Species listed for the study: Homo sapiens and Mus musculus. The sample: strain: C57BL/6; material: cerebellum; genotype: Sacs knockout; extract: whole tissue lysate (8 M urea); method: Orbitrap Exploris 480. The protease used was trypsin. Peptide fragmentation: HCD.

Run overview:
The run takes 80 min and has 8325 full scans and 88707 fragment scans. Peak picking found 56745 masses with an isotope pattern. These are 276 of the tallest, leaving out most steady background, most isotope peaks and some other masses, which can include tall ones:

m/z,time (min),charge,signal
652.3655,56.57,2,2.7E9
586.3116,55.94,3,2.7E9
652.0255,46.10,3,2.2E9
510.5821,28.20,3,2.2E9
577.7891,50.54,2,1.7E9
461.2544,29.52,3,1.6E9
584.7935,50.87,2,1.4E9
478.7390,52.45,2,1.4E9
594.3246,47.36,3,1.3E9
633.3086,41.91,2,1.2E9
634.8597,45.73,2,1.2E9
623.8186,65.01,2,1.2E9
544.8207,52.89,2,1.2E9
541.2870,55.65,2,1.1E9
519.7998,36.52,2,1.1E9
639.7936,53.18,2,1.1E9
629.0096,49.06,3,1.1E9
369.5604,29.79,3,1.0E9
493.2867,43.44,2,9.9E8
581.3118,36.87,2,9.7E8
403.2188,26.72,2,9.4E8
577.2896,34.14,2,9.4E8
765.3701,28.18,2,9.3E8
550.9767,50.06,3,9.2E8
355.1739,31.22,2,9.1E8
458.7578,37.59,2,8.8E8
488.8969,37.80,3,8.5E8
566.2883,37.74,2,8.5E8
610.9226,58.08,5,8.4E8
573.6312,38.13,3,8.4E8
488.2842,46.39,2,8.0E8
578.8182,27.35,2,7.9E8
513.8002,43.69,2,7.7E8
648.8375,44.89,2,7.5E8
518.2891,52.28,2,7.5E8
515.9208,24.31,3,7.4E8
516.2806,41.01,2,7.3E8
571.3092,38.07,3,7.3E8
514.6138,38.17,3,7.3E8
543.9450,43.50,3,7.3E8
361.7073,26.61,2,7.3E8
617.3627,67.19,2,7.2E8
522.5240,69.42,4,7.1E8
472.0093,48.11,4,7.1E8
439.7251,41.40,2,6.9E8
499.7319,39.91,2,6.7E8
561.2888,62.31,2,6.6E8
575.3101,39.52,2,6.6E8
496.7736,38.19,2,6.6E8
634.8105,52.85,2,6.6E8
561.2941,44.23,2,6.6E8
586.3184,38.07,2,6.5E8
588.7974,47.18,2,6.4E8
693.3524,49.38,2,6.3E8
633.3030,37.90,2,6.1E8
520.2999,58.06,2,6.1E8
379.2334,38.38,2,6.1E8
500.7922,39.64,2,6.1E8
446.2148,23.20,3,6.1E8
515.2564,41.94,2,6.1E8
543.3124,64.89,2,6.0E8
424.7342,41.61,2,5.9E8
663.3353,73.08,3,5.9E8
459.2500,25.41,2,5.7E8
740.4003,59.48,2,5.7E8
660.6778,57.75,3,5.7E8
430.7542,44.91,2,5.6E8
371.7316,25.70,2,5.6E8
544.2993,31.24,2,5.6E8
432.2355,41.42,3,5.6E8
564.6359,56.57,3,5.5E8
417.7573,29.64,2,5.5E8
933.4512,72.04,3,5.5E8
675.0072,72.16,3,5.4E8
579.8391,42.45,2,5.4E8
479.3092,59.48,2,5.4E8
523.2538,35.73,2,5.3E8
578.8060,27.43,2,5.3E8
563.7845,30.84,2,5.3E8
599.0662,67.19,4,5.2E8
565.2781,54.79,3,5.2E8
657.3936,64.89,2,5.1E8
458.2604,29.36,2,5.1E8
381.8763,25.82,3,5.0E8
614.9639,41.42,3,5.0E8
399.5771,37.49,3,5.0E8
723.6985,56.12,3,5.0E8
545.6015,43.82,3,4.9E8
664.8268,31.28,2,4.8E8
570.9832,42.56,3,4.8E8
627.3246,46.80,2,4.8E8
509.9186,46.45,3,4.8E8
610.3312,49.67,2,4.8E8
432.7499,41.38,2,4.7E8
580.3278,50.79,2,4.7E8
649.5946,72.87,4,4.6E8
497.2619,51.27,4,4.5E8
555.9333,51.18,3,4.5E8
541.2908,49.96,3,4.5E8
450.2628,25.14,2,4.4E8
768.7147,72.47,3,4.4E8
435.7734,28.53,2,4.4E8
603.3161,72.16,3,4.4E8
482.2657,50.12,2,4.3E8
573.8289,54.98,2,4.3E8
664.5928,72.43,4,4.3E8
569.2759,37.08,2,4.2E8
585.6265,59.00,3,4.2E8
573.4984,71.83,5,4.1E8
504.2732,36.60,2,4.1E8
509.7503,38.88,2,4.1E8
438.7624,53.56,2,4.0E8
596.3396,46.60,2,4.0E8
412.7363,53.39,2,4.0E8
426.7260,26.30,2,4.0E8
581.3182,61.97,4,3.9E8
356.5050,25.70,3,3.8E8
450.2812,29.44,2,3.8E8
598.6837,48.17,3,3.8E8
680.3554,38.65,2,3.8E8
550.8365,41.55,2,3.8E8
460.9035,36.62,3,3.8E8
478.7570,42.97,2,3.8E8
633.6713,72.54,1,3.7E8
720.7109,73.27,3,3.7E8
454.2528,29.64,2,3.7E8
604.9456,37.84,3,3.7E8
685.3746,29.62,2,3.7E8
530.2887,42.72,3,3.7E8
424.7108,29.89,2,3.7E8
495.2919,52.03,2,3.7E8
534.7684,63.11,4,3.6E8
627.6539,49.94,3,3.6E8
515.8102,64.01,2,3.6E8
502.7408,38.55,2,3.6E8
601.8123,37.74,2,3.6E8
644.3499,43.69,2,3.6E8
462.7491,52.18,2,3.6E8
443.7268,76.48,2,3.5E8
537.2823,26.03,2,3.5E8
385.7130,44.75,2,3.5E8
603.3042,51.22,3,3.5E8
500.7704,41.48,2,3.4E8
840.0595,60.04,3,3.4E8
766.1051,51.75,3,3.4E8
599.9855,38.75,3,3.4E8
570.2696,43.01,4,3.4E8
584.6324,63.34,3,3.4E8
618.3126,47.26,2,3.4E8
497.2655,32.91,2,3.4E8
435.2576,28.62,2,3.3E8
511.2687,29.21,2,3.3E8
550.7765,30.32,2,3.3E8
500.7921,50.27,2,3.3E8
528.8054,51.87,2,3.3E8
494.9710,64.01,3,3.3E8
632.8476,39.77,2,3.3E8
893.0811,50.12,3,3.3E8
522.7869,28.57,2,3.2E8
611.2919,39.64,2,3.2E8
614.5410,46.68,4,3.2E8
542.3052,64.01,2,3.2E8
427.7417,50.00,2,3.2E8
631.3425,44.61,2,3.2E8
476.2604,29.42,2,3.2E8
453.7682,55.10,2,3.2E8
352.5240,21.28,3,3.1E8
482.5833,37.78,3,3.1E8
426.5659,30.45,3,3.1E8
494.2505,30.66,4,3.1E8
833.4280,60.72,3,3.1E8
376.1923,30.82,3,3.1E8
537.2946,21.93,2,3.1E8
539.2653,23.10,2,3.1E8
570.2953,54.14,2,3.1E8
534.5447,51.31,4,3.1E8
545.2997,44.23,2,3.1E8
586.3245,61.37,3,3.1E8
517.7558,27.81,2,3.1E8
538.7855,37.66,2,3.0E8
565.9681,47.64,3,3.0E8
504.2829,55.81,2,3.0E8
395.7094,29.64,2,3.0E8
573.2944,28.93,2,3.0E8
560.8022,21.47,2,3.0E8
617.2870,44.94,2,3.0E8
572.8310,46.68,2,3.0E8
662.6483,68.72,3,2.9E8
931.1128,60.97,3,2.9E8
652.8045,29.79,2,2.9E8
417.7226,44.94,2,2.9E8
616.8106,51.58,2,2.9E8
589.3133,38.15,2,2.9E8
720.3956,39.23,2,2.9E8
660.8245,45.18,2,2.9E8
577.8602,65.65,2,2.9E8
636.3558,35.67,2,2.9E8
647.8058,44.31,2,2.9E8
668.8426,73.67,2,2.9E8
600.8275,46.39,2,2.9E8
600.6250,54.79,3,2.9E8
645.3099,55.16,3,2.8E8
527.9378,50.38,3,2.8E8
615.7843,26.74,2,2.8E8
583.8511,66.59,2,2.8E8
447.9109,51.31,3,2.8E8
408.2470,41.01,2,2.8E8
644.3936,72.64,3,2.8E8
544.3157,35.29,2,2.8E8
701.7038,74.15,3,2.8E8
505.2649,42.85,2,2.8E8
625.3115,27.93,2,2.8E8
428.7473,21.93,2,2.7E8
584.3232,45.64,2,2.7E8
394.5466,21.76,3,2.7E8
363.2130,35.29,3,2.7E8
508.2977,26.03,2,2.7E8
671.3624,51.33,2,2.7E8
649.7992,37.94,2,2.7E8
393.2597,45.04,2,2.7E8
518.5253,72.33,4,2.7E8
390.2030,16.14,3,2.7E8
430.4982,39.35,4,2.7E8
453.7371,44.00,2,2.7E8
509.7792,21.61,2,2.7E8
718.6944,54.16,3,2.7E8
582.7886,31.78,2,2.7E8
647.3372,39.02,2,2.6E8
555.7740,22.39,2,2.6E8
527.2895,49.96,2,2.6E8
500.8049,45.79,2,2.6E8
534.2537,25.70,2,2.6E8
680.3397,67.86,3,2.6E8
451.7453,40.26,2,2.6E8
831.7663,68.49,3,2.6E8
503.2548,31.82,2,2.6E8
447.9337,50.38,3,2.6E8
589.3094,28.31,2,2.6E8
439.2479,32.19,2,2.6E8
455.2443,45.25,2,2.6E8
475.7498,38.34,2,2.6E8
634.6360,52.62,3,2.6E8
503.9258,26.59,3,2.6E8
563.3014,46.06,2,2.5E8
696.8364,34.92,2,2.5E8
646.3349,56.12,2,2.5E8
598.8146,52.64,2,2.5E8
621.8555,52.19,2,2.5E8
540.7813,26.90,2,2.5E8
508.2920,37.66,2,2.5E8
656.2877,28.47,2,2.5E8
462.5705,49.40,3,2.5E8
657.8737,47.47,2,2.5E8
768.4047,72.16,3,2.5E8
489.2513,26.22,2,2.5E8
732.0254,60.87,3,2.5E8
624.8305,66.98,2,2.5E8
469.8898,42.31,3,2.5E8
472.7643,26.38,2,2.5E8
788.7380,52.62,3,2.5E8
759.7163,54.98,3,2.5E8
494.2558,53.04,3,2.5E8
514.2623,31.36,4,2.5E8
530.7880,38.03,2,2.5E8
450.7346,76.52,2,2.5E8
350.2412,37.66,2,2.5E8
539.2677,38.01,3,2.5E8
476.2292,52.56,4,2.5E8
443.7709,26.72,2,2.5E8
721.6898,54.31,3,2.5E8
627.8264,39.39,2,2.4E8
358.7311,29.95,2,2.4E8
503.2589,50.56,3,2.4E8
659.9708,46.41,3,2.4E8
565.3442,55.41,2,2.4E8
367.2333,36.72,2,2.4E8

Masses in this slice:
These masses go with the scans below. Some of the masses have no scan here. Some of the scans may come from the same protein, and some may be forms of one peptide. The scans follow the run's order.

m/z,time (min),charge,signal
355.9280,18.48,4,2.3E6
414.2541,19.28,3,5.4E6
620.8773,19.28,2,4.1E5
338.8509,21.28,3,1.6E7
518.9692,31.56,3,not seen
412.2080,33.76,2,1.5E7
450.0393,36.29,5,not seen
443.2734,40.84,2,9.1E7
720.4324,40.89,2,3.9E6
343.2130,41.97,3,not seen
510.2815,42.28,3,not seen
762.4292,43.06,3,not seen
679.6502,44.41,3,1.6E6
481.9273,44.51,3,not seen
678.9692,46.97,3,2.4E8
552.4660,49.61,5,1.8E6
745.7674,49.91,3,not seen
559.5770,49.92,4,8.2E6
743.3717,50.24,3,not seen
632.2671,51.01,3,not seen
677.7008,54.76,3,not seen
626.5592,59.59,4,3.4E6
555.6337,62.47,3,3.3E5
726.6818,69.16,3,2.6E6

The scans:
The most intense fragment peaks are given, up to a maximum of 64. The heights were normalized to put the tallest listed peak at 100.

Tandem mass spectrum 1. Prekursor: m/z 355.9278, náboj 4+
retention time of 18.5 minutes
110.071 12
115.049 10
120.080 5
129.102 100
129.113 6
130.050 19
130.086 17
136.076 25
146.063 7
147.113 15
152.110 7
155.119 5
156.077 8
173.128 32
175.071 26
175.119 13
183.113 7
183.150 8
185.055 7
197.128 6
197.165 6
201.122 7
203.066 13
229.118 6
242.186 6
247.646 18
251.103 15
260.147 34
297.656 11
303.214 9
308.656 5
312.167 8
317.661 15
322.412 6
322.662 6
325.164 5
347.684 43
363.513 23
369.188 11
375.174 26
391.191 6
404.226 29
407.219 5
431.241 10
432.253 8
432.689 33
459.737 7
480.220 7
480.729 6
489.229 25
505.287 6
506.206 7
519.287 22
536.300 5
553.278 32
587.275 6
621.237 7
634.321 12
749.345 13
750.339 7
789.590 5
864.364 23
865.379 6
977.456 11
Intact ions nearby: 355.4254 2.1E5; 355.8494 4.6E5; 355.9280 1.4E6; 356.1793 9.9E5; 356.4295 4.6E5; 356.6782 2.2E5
Interpretation: DSIKLDDDSERK
Posterior probability: 99%
Assignments:
  129.102 y1-H2O
  129.113 R immonium
  130.086 y1-NH3
  147.113 y1
  152.110 y2 2+
  173.128 internal-SI-CO
  175.071 a2
  183.113 internal-SI-H2O
  185.055 b2-H2O
  201.122 internal-SI
  203.066 b2
  229.118 internal-LD
  242.186 internal-IK
  260.147 y4 2+
  303.214 y2
  308.656 y5-H2O 2+
  317.661 y5 2+
  369.188 y9 3+
  375.174 y6 2+
  432.253 y3
  432.689 y7 2+
  480.220 y8-H2O 2+
  489.229 y8 2+
  519.287 y4
  553.278 y9 2+
  634.321 y5
  749.345 y6
  864.364 y7
  977.456 y8

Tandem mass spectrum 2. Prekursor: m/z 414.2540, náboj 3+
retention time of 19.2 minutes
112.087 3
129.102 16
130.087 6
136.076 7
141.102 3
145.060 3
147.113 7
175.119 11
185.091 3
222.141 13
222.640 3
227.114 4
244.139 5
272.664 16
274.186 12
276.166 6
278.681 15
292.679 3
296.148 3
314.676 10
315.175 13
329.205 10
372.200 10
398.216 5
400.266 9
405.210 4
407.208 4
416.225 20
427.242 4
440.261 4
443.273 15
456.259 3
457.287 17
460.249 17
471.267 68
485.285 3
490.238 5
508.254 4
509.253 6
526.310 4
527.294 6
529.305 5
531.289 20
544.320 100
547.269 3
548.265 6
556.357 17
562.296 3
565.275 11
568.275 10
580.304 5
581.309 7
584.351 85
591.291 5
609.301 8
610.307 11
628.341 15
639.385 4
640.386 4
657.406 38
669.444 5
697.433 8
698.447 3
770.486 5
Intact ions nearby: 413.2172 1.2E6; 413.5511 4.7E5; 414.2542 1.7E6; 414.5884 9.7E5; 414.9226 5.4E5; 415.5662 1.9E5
Interpretation: GRGTVLLSGPRK
Posterior probability: 99%
Assignments:
  112.087 R-NH3 immonium
  129.102 y1-H2O
  130.087 y1-NH3
  145.060 internal-SG
  147.113 y1
  272.664 y5 2+
  292.679 b6 2+
  315.175 internal-RGT
  329.205 y6 2+
  372.200 b4
  398.216 internal-SGPR
  400.266 y3
  440.261 y4-NH3
  443.273 a5
  457.287 y4
  471.267 b5
  526.310 y5-H2O
  527.294 y5-NH3
  544.320 y5
  556.357 a6
  584.351 b6
  657.406 y6
  669.444 a7
  697.433 b7
  770.486 y7
Apparently also in the isolation window: SRYTTPAGEVR/3 at m/z 412.88, with y1 175.119, b2 244.139, y2 274.186, y4 460.249, b4 508.254, y5 531.289, b5 609.301, y6 628.341

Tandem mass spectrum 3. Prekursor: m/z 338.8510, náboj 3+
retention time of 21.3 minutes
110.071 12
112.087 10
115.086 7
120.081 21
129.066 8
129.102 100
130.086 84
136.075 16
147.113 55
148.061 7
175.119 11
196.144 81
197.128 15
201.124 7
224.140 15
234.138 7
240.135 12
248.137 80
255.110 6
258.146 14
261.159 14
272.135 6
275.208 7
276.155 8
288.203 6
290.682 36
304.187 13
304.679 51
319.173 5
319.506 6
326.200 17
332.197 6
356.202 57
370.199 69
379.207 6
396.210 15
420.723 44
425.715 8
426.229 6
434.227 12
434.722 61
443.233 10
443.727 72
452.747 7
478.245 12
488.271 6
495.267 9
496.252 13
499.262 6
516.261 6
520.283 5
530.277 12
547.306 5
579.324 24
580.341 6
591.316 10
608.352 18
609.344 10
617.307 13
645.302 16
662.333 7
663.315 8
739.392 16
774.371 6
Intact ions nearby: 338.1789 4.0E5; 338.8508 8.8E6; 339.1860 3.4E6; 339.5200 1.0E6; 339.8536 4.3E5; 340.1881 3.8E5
Interpretation: unknown

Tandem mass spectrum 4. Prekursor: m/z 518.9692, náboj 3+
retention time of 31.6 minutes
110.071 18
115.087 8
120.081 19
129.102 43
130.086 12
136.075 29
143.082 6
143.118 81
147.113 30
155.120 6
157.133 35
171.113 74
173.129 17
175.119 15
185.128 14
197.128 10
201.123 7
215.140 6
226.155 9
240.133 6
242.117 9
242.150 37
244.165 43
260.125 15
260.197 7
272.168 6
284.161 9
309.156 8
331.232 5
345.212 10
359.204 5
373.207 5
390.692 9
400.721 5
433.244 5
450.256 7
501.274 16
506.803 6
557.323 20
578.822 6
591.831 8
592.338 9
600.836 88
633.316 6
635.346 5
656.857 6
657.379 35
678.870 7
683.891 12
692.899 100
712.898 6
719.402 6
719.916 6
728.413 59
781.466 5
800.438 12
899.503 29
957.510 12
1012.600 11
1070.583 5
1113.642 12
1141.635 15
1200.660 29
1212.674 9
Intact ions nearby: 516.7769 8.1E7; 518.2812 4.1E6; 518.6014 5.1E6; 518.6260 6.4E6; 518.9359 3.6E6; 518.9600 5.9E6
Interpretation: VAAISTIVNRGQTPK
Posterior probability: 99%
Assignments:
  115.087 internal-AA-CO
  129.102 y1-H2O
  130.086 y1-NH3
  143.082 internal-AA
  143.118 a2
  147.113 y1
  157.133 internal-AI-CO
  171.113 b2
  173.129 internal-IS-CO
  185.128 internal-AI
  197.128 internal-TI-H2O
  201.123 internal-IS
  215.140 internal-TI
  226.155 y2-H2O
  242.150 b3
  244.165 y2
  345.212 y3
  373.207 internal-AIST
  400.721 y7 2+
  450.256 y8 2+
  506.803 y9 2+
  557.323 y10 2+
  591.831 y11-H2O 2+
  592.338 y11-H2O 2+ isotope
  600.836 y11 2+
  657.379 y12 2+
  683.891 y13-H2O 2+
  692.899 y13 2+
  719.402 y14-H2O 2+
  728.413 y14 2+
  800.438 y7
  899.503 y8
  1012.600 y9
  1113.642 y10
  1200.660 y11

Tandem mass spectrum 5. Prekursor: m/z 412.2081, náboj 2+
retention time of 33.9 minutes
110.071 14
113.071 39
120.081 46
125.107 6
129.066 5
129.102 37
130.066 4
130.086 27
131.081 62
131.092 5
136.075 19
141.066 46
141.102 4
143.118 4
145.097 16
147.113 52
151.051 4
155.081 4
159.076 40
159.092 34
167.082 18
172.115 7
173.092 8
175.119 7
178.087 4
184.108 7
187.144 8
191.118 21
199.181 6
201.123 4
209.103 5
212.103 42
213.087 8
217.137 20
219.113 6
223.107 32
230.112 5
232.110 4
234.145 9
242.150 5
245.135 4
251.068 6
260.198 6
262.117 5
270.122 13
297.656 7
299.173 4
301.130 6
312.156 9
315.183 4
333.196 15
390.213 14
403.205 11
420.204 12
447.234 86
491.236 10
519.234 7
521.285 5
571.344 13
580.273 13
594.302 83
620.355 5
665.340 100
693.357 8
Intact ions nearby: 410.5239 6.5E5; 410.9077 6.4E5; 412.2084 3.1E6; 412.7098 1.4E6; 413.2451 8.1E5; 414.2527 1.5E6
Interpretation: GTAFGGWK
Posterior probability: 99%
Assignments:
  120.081 F immonium
  129.102 y1-H2O
  130.086 y1-NH3
  131.081 a2
  141.066 b2-H2O
  145.097 internal-TA-CO
  147.113 y1
  155.081 internal-TA-H2O
  159.076 b2
  159.092 W immonium
  173.092 internal-TA
  191.118 internal-AF-CO
  212.103 b3-H2O
  219.113 internal-AF
  230.112 b3
  262.117 internal-FGG
  297.656 y5 2+
  301.130 internal-GGW
  315.183 y2-H2O
  390.213 y3
  403.205 precursor-H2O 2+
  447.234 y4
  594.302 y5
  665.340 y6

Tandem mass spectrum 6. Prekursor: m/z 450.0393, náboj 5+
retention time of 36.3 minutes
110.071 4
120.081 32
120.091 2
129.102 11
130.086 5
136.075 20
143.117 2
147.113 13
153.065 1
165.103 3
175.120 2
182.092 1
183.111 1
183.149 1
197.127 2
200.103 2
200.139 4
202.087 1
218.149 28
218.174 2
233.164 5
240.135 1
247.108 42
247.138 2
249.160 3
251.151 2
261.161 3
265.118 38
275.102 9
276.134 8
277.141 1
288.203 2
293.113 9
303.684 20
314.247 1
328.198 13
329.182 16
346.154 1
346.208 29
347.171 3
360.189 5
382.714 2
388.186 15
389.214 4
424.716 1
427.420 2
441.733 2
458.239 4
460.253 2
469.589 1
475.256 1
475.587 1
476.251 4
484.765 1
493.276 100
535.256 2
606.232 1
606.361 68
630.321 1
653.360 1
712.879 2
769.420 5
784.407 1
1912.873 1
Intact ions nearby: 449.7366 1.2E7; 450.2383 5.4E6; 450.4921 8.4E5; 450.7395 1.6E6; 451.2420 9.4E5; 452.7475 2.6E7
Interpretation: HILELEAMLYDALQQEAGAK via the M+3 peak
Posterior probability: 85%
Assignments:
  110.071 H immonium
  129.102 y1-H2O
  130.086 y1-NH3
  136.075 Y immonium
  147.113 y1
  200.103 internal-AGA
  200.139 y2-H2O
  218.149 y2
  251.151 b2
  303.684 b5 2+
  328.198 y4-H2O
  329.182 y4-NH3
  346.208 y4
  493.276 b4
  606.361 b5

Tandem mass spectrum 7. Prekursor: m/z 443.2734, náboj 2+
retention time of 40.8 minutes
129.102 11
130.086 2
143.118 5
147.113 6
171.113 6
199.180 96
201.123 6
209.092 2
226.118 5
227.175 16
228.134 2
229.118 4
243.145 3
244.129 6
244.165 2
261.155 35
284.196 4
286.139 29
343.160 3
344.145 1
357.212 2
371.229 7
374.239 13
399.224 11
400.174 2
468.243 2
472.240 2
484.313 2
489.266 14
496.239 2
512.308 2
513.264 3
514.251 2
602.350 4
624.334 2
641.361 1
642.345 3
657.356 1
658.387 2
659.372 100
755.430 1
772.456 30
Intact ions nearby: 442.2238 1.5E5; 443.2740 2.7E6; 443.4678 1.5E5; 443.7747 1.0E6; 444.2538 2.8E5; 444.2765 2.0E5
Interpretation: IIGIDINK
Posterior probability: 95%
Assignments:
  129.102 y1-H2O
  130.086 y1-NH3
  143.118 internal-IG-CO
  147.113 y1
  171.113 internal-IG
  199.180 a2
  201.123 internal-ID-CO
  227.175 b2
  228.134 internal-IN
  229.118 internal-ID
  243.145 y2-H2O
  244.129 y2-NH3
  261.155 y2
  284.196 b3
  286.139 internal-GID
  343.160 internal-DIN
  357.212 y3-NH3
  374.239 y3
  399.224 internal-IGID
  472.240 y4-NH3
  484.313 a5
  489.266 y4
  512.308 b5
  602.350 y5
  641.361 y6-H2O
  642.345 y6-NH3
  659.372 y6
  755.430 y7-NH3
  772.456 y7

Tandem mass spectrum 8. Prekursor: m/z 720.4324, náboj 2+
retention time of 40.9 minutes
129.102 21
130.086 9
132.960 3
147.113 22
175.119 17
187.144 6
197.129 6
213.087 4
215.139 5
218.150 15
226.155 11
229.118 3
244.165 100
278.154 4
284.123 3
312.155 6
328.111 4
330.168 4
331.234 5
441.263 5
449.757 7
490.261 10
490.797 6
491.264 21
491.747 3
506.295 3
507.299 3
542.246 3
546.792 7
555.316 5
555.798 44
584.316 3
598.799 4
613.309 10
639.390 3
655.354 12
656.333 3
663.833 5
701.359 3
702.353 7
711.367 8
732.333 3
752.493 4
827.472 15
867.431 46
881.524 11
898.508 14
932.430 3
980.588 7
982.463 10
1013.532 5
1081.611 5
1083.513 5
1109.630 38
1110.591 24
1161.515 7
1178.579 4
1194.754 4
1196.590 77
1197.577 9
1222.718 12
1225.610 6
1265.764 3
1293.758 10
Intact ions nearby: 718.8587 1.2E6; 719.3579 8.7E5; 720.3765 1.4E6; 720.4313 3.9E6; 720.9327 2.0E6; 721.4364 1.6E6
Interpretation: LRQQLIEVEIAK
Posterior probability: 99%
Assignments:
  129.102 y1-H2O
  130.086 y1-NH3
  147.113 y1
  218.150 y2
  331.234 y3
  441.263 b7 2+
  490.797 b8 2+
  555.316 b9 2+
  639.390 b5
  881.524 b7
  980.588 b8
  1109.630 b9
  1222.718 b10
  1265.764 a11
  1293.758 b11

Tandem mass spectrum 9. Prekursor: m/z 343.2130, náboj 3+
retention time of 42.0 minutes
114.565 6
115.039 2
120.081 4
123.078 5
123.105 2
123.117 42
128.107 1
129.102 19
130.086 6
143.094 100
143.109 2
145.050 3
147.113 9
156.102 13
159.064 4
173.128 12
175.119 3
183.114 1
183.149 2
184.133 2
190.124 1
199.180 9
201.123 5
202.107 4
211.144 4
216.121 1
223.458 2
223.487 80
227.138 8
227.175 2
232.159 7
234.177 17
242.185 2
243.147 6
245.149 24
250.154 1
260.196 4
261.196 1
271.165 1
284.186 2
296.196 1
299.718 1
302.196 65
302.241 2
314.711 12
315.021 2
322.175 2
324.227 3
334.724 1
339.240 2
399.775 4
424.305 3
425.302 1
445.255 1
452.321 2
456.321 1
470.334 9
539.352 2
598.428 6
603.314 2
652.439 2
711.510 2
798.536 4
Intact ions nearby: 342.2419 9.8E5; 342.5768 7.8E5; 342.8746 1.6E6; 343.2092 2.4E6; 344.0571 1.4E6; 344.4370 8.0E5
Interpretation: KGDTRLPLK
Posterior probability: 60%
Assignments:
  129.102 y1-H2O
  130.086 y1-NH3
  147.113 y1
  242.185 y2-H2O
  260.196 y2
  339.240 y3-H2O
  452.321 y4-H2O
  470.334 y4

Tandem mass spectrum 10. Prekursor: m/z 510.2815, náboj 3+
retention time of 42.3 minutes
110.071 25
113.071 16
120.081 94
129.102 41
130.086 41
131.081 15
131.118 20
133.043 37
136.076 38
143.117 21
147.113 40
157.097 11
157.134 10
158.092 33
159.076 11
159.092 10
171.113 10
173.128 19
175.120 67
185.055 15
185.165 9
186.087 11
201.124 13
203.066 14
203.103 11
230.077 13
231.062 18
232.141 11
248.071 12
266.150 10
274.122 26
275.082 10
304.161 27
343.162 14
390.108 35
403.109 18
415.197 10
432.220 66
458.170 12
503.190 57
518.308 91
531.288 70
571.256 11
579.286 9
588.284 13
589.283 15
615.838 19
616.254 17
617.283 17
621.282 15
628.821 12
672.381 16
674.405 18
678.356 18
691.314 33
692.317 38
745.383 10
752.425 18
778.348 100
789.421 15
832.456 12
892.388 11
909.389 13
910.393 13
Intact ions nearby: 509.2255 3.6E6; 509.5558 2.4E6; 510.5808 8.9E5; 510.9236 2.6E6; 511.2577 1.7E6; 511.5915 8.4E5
Interpretation: NALLSEERNELLK
Posterior probability: 90%
Assignments:
  129.102 y1-H2O
  130.086 y1-NH3
  147.113 y1
  158.092 a2
  186.087 b2
  615.838 y10 2+
  672.381 y11 2+
Apparently also in the isolation window: LC[Carbamidomethyl]NDLMSC[Carbamidomethyl]VQER/3 at m/z 508.89, with y1 175.120, b2 274.122, y2 304.161, y3 432.220, b4 503.190, y4 531.288, y5 691.314, y6 778.348, y7 909.389

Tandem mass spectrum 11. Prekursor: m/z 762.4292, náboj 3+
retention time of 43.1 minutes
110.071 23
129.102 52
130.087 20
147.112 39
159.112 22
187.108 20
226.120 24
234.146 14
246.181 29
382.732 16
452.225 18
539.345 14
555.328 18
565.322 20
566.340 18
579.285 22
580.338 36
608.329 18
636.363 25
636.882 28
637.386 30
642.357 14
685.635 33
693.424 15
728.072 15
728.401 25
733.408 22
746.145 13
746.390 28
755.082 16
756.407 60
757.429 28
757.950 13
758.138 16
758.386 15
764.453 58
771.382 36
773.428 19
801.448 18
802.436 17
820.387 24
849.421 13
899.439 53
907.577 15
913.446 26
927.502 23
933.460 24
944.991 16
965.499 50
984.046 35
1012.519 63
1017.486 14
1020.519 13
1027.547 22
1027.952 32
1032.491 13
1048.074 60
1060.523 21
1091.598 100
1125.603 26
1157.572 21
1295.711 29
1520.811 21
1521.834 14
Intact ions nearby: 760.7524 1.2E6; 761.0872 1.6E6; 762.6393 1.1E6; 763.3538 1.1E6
Interpretation: RSALHAKPQGLILQYGTAGFR via the M+1 peak
Posterior probability: 90%
Assignments:
  110.071 H immonium
  382.732 b7 2+
  565.322 b5
  580.338 b11 2+
  636.363 b6
  636.882 b12 2+
  637.386 b12 2+ isotope
  693.424 b13 2+
  764.453 b7
  771.382 y7
  899.439 y8
  1012.519 y9
  1125.603 y10
  1295.711 y12
  1520.811 y14

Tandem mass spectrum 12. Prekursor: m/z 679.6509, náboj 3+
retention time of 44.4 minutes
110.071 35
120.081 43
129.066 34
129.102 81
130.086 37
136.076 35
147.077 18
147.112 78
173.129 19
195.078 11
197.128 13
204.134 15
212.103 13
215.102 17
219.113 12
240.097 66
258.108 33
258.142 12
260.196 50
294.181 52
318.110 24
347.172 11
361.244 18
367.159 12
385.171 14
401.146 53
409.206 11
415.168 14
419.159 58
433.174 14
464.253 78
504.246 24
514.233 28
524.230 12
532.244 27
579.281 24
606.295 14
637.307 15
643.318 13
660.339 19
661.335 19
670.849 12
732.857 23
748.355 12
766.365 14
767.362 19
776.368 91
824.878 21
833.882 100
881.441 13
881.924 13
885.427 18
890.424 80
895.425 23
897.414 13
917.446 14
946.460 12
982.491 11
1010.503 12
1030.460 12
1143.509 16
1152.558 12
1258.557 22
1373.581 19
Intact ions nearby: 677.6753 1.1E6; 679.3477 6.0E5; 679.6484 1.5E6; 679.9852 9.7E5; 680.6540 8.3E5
Interpretation: EQLDSGRIGADEEIDDFK
Posterior probability: 99%
Assignments:
  120.081 F immonium
  129.066 internal-GA
  129.102 y1-H2O
  130.086 y1-NH3
  147.112 y1
  240.097 b2-H2O
  258.108 b2
  294.181 y2
  385.171 b7-NH3 2+
  409.206 y3
  524.230 y4
  637.307 y5
  732.857 y13 2+
  748.355 y6-H2O
  766.365 y6
  767.362 y14-H2O 2+
  776.368 y14 2+
  824.878 y15-H2O 2+
  833.882 y15 2+
  881.441 b8-H2O
  890.424 y16 2+
  1010.503 b10-NH3

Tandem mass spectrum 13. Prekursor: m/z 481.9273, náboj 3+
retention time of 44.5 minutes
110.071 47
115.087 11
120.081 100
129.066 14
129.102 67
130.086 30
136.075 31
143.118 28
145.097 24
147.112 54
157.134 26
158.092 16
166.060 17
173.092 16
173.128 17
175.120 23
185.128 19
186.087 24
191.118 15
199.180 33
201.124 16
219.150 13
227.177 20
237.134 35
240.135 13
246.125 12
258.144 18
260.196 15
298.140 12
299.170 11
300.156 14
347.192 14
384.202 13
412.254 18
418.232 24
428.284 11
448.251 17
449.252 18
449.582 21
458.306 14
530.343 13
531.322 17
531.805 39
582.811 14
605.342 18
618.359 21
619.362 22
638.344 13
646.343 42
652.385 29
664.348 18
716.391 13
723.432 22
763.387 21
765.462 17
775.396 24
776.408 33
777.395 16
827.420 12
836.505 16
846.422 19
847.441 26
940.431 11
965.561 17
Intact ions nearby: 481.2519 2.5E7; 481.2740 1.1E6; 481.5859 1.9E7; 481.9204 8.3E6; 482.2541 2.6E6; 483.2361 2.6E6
Interpretation: LLGQVSAEDLAAEK
Posterior probability: 99%
Assignments:
  129.102 y1-H2O
  130.086 y1-NH3
  147.112 y1
  199.180 a2
  227.177 b2
  258.144 y2-H2O
  299.170 internal-LGQ
  300.156 internal-DLA
  347.192 y3
  412.254 b4
  418.232 y4
  531.322 y5
  646.343 y6
  775.396 y7
  846.422 y8

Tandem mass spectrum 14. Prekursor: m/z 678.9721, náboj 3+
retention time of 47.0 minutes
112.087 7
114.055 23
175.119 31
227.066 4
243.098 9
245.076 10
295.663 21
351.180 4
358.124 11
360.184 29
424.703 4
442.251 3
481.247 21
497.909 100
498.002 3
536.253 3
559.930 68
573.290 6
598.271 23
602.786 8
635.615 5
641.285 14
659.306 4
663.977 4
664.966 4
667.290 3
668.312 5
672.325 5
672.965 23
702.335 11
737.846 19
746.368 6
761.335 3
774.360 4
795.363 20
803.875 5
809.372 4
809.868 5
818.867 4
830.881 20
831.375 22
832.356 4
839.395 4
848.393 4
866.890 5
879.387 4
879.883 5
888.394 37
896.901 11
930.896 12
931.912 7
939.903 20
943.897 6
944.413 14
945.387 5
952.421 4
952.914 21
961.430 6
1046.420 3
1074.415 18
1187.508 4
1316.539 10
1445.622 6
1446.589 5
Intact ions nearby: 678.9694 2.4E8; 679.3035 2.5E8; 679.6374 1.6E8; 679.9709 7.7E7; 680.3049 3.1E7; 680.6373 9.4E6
Interpretation: [Acetyl]-AEDADMRNELEEMQRR
Posterior probability: 99%
Assignments:
  112.087 R-NH3 immonium
  114.055 b1
  175.119 y1
  227.066 internal-ED-H2O
  243.098 b2
  245.076 internal-ED
  295.663 y4 2+
  351.180 y5-H2O 2+
  358.124 b3
  360.184 y5 2+
  424.703 y6 2+
  442.251 y3-NH3
  481.247 y7 2+
  559.930 y13 3+
  573.290 y4-NH3
  598.271 y14 3+
  602.786 y9 2+
  641.285 y15 3+
  672.325 y10-NH3 2+
  672.965 precursor-H2O 3+
  702.335 y5-NH3
  737.846 y11-NH3 2+
  746.368 y11 2+
  795.363 y12-NH3 2+
  803.875 y12 2+
  830.881 y13-NH3 2+
  831.375 y6-NH3
  839.395 y13 2+
  848.393 y6
  888.394 y14-NH3 2+
  896.901 y14 2+
  930.896 b15 2+
  952.421 y15-H2O 2+
  952.914 y15-NH3 2+
  961.430 y15 2+
  1046.420 a9
  1074.415 b9
  1187.508 b10
  1316.539 b11

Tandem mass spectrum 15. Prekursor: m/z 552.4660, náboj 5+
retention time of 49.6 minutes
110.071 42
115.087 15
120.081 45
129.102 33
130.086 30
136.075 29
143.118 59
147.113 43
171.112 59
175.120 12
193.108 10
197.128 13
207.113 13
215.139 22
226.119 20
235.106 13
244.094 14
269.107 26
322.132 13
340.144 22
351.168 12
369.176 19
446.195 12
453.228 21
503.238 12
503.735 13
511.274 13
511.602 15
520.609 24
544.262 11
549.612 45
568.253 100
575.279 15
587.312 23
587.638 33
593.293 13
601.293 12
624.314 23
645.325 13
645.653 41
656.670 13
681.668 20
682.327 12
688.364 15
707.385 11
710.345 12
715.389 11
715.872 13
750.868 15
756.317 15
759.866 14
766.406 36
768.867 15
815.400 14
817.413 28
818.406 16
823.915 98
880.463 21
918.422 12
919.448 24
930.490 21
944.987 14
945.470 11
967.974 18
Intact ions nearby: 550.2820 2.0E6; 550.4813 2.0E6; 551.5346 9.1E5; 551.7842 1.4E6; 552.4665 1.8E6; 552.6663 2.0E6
Interpretation: HMALDMGNEIDTQNRQIDRIMEK
Posterior probability: 99%
Assignments:
  110.071 H immonium
  129.102 y1-H2O
  130.086 y1-NH3
  147.113 y1
  269.107 b2
  322.132 b3-H2O
  340.144 b3
  453.228 b4
  511.274 y12 3+
  549.612 y13 3+
  568.253 b5
  587.312 y14 3+
  715.872 y11 2+
  756.317 b7
  766.406 y12 2+
  815.400 y13-NH3 2+
  823.915 y13 2+
  880.463 y14 2+
  944.987 y15 2+

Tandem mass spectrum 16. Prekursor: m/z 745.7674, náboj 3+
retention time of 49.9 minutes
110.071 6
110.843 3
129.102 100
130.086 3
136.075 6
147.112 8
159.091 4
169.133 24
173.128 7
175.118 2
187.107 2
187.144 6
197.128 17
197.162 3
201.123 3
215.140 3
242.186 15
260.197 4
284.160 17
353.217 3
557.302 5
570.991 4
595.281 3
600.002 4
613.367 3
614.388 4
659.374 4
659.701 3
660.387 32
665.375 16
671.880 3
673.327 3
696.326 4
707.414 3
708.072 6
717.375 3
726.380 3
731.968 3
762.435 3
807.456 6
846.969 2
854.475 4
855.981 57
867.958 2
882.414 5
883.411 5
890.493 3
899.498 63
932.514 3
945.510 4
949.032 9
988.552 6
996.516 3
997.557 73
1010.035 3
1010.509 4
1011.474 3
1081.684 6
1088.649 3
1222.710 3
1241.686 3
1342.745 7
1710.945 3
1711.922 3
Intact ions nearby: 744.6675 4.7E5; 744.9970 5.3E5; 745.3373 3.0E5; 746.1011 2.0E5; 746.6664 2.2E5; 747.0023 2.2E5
Interpretation: LKPVSPGTITC[Carbamidomethyl]PLRTPGSLLK
Posterior probability: 99%
Assignments:
  129.102 y1-H2O
  130.086 y1-NH3
  147.112 y1
  169.133 internal-PV-CO
  173.128 internal-SL-CO
  187.107 internal-VS
  187.144 y3 2+
  197.128 internal-PV
  201.123 internal-SL
  215.140 internal-TI
  242.186 b2
  260.197 y2
  284.160 internal-PVS
  614.388 y6
  665.375 y19 3+
  671.880 y12 2+
  708.072 y20 3+
  807.456 y15 2+
  846.969 y16-H2O 2+
  855.981 y16 2+
  890.493 y17-H2O 2+
  899.498 y17 2+
  949.032 y18 2+
  988.552 b19 2+
  997.557 y19 2+
  1342.745 y12
  1710.945 y16

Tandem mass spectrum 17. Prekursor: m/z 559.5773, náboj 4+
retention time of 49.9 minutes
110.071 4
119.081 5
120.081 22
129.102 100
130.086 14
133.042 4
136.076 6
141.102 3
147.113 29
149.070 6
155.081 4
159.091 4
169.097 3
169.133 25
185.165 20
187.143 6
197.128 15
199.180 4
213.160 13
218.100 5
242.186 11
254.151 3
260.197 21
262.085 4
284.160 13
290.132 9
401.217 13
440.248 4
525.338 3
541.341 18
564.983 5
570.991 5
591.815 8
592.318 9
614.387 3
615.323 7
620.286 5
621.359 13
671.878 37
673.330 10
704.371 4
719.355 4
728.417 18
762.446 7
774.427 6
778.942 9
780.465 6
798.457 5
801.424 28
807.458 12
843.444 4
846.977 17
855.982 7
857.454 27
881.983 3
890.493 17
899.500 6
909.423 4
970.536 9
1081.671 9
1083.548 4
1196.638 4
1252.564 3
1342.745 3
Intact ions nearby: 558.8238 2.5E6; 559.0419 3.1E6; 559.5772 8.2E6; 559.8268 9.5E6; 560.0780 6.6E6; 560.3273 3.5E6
The same neutral mass as scan 16, in a different charge state and at about the same time. Recurring here: that scan's y2, y3 2+, y6, y12, y12 2+, y15 2+, y16 2+ and y17 2+.
Interpretation: LKPVSPGTITC[Carbamidomethyl]PLRTPGSLLK
Posterior probability: 99%
Assignments:
  129.102 y1-H2O
  130.086 y1-NH3
  133.042 C(cam) immonium
  147.113 y1
  187.143 y3 2+
  242.186 b2
  260.197 y2
  284.160 internal-PVS
  525.338 b5
  541.341 y10 2+
  570.991 y16 3+
  614.387 y6
  621.359 y11 2+
  671.878 y12 2+
  728.417 y13 2+
  762.446 b8-H2O
  778.942 y14 2+
  780.465 b8
  798.457 y15-H2O 2+
  807.458 y15 2+
  846.977 y16-H2O 2+
  855.982 y16 2+
  890.493 y17-H2O 2+
  899.500 y17 2+
  1081.671 y10
  1342.745 y12

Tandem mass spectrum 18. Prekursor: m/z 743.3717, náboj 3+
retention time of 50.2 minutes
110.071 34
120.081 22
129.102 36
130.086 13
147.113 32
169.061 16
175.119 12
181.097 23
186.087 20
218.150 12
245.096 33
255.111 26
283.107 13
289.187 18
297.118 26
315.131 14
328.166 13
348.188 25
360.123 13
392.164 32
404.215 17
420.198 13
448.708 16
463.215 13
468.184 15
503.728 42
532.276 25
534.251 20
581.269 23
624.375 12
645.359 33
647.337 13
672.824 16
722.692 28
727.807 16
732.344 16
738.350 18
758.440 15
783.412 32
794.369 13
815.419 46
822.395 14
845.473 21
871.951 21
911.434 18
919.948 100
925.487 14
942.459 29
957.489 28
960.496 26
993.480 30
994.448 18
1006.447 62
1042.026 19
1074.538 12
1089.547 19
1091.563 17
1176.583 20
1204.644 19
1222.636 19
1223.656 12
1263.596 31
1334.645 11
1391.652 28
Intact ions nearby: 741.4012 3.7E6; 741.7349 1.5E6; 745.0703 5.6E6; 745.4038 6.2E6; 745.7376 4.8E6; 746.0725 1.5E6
Interpretation: EGQGNLPVRGTIPDM[Oxidation]IADSNK
Posterior probability: 99%
Assignments:
  129.102 y1-H2O
  130.086 y1-NH3
  147.113 y1
  169.061 b2-H2O
  297.118 b3-H2O
  315.131 b3
  348.188 y3
  360.123 internal-PDM[Oxidation]
  463.215 y4
  468.184 b5-H2O
  503.728 y9 2+
  534.251 y5
  581.269 b6-H2O
  647.337 y6
  783.412 y15-CH4SO 2+
  794.369 y7
  815.419 y15 2+
  871.951 y16 2+
  925.487 y18-CH4SO 2+
  957.489 y18 2+
  1006.447 y9
  1091.563 b11-H2O
  1204.644 b12-H2O
  1222.636 b12

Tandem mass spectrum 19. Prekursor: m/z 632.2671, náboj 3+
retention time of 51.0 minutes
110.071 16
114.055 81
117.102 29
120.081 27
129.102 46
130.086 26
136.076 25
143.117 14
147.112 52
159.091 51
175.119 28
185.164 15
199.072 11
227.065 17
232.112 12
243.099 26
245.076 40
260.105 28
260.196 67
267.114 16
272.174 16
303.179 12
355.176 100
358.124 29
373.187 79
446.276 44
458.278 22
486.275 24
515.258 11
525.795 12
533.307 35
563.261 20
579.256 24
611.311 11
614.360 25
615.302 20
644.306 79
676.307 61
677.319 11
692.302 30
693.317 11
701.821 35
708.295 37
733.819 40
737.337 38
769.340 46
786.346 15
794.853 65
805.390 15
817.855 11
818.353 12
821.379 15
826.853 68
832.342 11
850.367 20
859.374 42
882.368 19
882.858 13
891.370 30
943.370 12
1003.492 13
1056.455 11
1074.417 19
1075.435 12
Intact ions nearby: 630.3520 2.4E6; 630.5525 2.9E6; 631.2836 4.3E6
Relative to scan 14, the neutral mass is about 140.11 Da lighter. The peaks in common include scan 14's b1, b2, b3, b9 and y1. Shifted by that mass, divided by the ion's charge: that scan's y6 to 708.295 (y5 here), y11 2+ to 676.307 (y10 2+ here), y12 2+ to 733.819 (y11 2+ here), y13 2+ to 769.340 (y12 2+ here), y14 2+ to 826.853 (y13 2+ here).
Interpretation: [Acetyl]-AEDADMRNELEEM[Oxidation]QR
Posterior probability: 98%
Assignments:
  114.055 b1
  175.119 y1
  243.099 b2
  303.179 y2
  358.124 b3
  515.258 y4-CH4SO
  579.256 y4
  644.306 y10-CH4SO 2+
  676.307 y10 2+
  701.821 y11-CH4SO 2+
  708.295 y5
  733.819 y11 2+
  737.337 y12-CH4SO 2+
  769.340 y12 2+
  794.853 y13-CH4SO 2+
  817.855 y13-H2O 2+
  818.353 y13-H2O 2+ isotope
  821.379 y6
  826.853 y13 2+
  859.374 y14-CH4SO 2+
  882.368 y14-H2O 2+
  882.858 y14-NH3 2+
  891.370 y14 2+
  1074.417 b9

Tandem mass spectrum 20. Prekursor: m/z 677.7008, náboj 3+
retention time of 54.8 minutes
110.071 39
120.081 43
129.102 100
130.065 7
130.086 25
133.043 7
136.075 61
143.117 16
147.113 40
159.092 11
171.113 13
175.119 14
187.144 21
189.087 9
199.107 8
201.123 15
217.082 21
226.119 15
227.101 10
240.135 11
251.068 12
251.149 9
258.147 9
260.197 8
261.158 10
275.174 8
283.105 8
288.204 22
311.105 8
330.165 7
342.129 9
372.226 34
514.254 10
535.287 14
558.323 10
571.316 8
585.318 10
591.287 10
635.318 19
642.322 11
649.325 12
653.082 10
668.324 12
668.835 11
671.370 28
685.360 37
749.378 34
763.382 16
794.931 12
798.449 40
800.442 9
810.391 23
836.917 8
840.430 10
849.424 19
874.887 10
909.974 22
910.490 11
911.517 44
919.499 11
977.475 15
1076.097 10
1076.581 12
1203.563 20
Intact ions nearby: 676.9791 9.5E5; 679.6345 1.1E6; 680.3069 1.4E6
Interpretation: QRITADLLSNGIDVYPQK
Posterior probability: 99%
Assignments:
  129.102 y1-H2O
  130.086 y1-NH3
  136.075 Y immonium
  147.113 y1
  258.147 y2-NH3
  275.174 y2
  372.226 y3
  535.287 y4
  585.318 b11 2+
  668.324 b6-NH3
  685.360 b6
  749.378 y6
  798.449 b7
  911.517 b8
  919.499 y8

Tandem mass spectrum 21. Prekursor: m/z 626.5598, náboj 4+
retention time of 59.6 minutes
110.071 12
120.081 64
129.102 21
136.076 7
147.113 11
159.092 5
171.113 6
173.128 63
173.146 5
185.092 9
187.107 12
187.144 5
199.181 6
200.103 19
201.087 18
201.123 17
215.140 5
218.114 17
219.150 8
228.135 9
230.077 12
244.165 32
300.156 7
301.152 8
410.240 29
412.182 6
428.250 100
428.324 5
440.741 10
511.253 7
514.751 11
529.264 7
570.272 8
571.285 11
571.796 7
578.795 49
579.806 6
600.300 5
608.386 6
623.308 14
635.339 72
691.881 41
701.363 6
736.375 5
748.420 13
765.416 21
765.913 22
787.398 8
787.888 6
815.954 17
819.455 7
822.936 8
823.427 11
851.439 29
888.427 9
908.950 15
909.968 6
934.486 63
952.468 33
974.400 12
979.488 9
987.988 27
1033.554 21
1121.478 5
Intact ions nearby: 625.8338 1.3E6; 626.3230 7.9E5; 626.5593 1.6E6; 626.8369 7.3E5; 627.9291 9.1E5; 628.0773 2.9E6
Interpretation: SLGGDVASDGDFLIFEGNRYSRK
Posterior probability: 99%
Assignments:
  120.081 F immonium
  129.102 y1-H2O
  136.076 Y immonium
  147.113 y1
  171.113 internal-LG
  173.128 a2
  201.123 b2
  228.135 internal-LGG
  230.077 internal-GGD
  412.182 b5-H2O
  440.741 y7 2+
  511.253 b6-H2O
  529.264 b6
  578.795 y9 2+
  600.300 b7
  635.339 y10 2+
  691.881 y11 2+
  765.416 y12 2+
  765.913 y12 2+ isotope
  822.936 y13 2+
  851.439 y14 2+
  908.950 y15 2+
  952.468 y16 2+
  974.400 b11
  987.988 y17 2+
  1121.478 b12

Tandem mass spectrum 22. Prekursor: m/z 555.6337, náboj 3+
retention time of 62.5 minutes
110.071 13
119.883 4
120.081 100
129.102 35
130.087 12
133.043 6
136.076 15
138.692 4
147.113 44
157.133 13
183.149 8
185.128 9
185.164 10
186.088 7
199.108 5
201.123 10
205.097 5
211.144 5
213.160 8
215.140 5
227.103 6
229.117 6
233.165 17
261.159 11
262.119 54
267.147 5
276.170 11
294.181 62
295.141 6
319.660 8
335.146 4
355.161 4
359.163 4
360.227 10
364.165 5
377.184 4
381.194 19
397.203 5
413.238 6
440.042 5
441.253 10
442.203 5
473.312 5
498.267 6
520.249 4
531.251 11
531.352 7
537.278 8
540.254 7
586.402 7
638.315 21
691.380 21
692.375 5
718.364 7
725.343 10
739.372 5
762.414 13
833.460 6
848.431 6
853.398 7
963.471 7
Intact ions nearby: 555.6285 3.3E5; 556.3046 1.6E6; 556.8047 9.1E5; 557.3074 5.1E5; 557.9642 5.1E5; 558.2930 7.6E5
Interpretation: LFVLLPEQSPGSYSK
Posterior probability: 99%
Assignments:
  120.081 F immonium
  129.102 y1-H2O
  130.087 y1-NH3
  136.076 Y immonium
  147.113 y1
  199.108 y3 2+
  233.165 a2
  261.159 b2
  319.660 y6 2+
  355.161 internal-PEQ
  360.227 b3
  397.203 y3
  473.312 b4
  531.251 y10-H2O 2+
  540.254 y10 2+
  586.402 b5
  638.315 y6
  725.343 y7
  853.398 y8

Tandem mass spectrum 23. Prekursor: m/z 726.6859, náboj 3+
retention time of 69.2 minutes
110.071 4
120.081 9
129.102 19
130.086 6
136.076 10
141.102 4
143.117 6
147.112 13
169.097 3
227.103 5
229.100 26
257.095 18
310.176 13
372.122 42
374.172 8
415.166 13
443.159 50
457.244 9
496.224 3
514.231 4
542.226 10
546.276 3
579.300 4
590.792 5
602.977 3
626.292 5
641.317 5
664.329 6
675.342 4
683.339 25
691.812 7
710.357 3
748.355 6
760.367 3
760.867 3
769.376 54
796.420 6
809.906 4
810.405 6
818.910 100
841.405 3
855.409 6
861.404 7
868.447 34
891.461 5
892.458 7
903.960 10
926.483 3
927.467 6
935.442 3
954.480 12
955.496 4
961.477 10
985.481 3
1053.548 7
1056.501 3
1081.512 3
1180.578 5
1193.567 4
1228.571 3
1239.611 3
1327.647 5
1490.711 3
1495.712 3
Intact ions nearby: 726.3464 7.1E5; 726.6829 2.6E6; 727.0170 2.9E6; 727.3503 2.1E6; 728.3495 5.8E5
Interpretation: C[Pyro-carbamidomethyl]LDAVVSTRHEMLPEFYK
Posterior probability: 75%
Assignments:
  110.071 H immonium
  120.081 F immonium
  129.102 y1-H2O
  130.086 y1-NH3
  136.076 Y immonium
  147.112 y1
  227.103 internal-PE
  229.100 a2
  257.095 b2
  310.176 y2
  372.122 b3
  374.172 internal-EML
  415.166 a4
  443.159 b4
  457.244 y3
  514.231 a5
  542.226 b5
  602.977 y15 3+
  626.292 b11 2+
  641.317 y16 3+
  675.342 y10 2+
  683.339 y5
  691.812 b12 2+
  748.355 b13 2+
  760.367 y12-H2O 2+
  760.867 y12-NH3 2+
  769.376 y12 2+
  796.420 y6
  809.906 y13-H2O 2+
  810.405 y13-NH3 2+
  818.910 y13 2+
  861.404 b15 2+
  868.447 y14 2+
  903.960 y15 2+
  927.467 y7
  961.477 y16 2+
  985.481 b9
  1056.501 y8
  1193.567 y9
  1495.712 b13

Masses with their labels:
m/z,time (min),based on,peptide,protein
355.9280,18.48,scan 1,DSIKLDDDSERK,Cand1
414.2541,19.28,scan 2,GRGTVLLSGPRK,Rpl18
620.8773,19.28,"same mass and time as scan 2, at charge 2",GRGTVLLSGPRK,Rpl18
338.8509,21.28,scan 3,not assigned,-
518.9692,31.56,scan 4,VAAISTIVNRGQTPK,Pnpla8
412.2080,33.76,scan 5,GTAFGGWK,Adh5
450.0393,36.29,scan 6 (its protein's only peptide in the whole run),HILELEAMLYDALQQEAGAK via the M+3 peak,Jakmip3 (rests on one peptide)
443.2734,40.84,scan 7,IIGIDINK,Adh5 (or a close relative)
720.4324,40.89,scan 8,LRQQLIEVEIAK,Mtcl3
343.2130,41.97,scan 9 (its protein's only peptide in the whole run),KGDTRLPLK (uncertain),"FLT1, if the peptide is right (rests on one peptide)"
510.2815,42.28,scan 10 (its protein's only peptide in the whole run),NALLSEERNELLK,Jakmip3 (rests on one peptide)
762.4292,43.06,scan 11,RSALHAKPQGLILQYGTAGFR via the M+1 peak,Pgm3
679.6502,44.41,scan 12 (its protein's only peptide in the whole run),EQLDSGRIGADEEIDDFK,Ppil4 (rests on one peptide)
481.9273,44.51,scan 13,LLGQVSAEDLAAEK,Blvra
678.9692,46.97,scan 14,[Acetyl]-AEDADMRNELEEMQRR,Snap25
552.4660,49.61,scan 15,HMALDMGNEIDTQNRQIDRIMEK,Snap25
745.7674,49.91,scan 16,LKPVSPGTITC[Carbamidomethyl]PLRTPGSLLK,Amer2
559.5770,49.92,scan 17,LKPVSPGTITC[Carbamidomethyl]PLRTPGSLLK,Amer2
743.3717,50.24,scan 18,EGQGNLPVRGTIPDM[Oxidation]IADSNK,Nae1
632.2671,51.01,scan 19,[Acetyl]-AEDADMRNELEEM[Oxidation]QR,Snap25
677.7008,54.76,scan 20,QRITADLLSNGIDVYPQK,Septin9
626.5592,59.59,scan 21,SLGGDVASDGDFLIFEGNRYSRK,Supt5h
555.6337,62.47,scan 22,LFVLLPEQSPGSYSK,Usp47
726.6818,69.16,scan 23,C[Pyro-carbamidomethyl]LDAVVSTRHEMLPEFYK (uncertain),"Cand1, if the peptide is right"

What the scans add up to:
- Scans 5 and 7: 2 peptides of Alcohol dehydrogenase class-3 (Adh5, P28474). These scans cover residues 219-226 and 316-323 of its 374 residues. 1 of the peptides could also come from a close relative.
- Scans 6 and 10: 2 peptides of Janus kinase and microtubule-interacting protein 3 (Jakmip3, Q5DTN8). These scans cover residues 313-325 and 739-758 of its 844 residues.
- Scans 14, 15 and 19: 3 peptides of Synaptosomal-associated protein 25 (Snap25, P60879). These scans cover residues 2-17 and 162-184 of its 206 residues.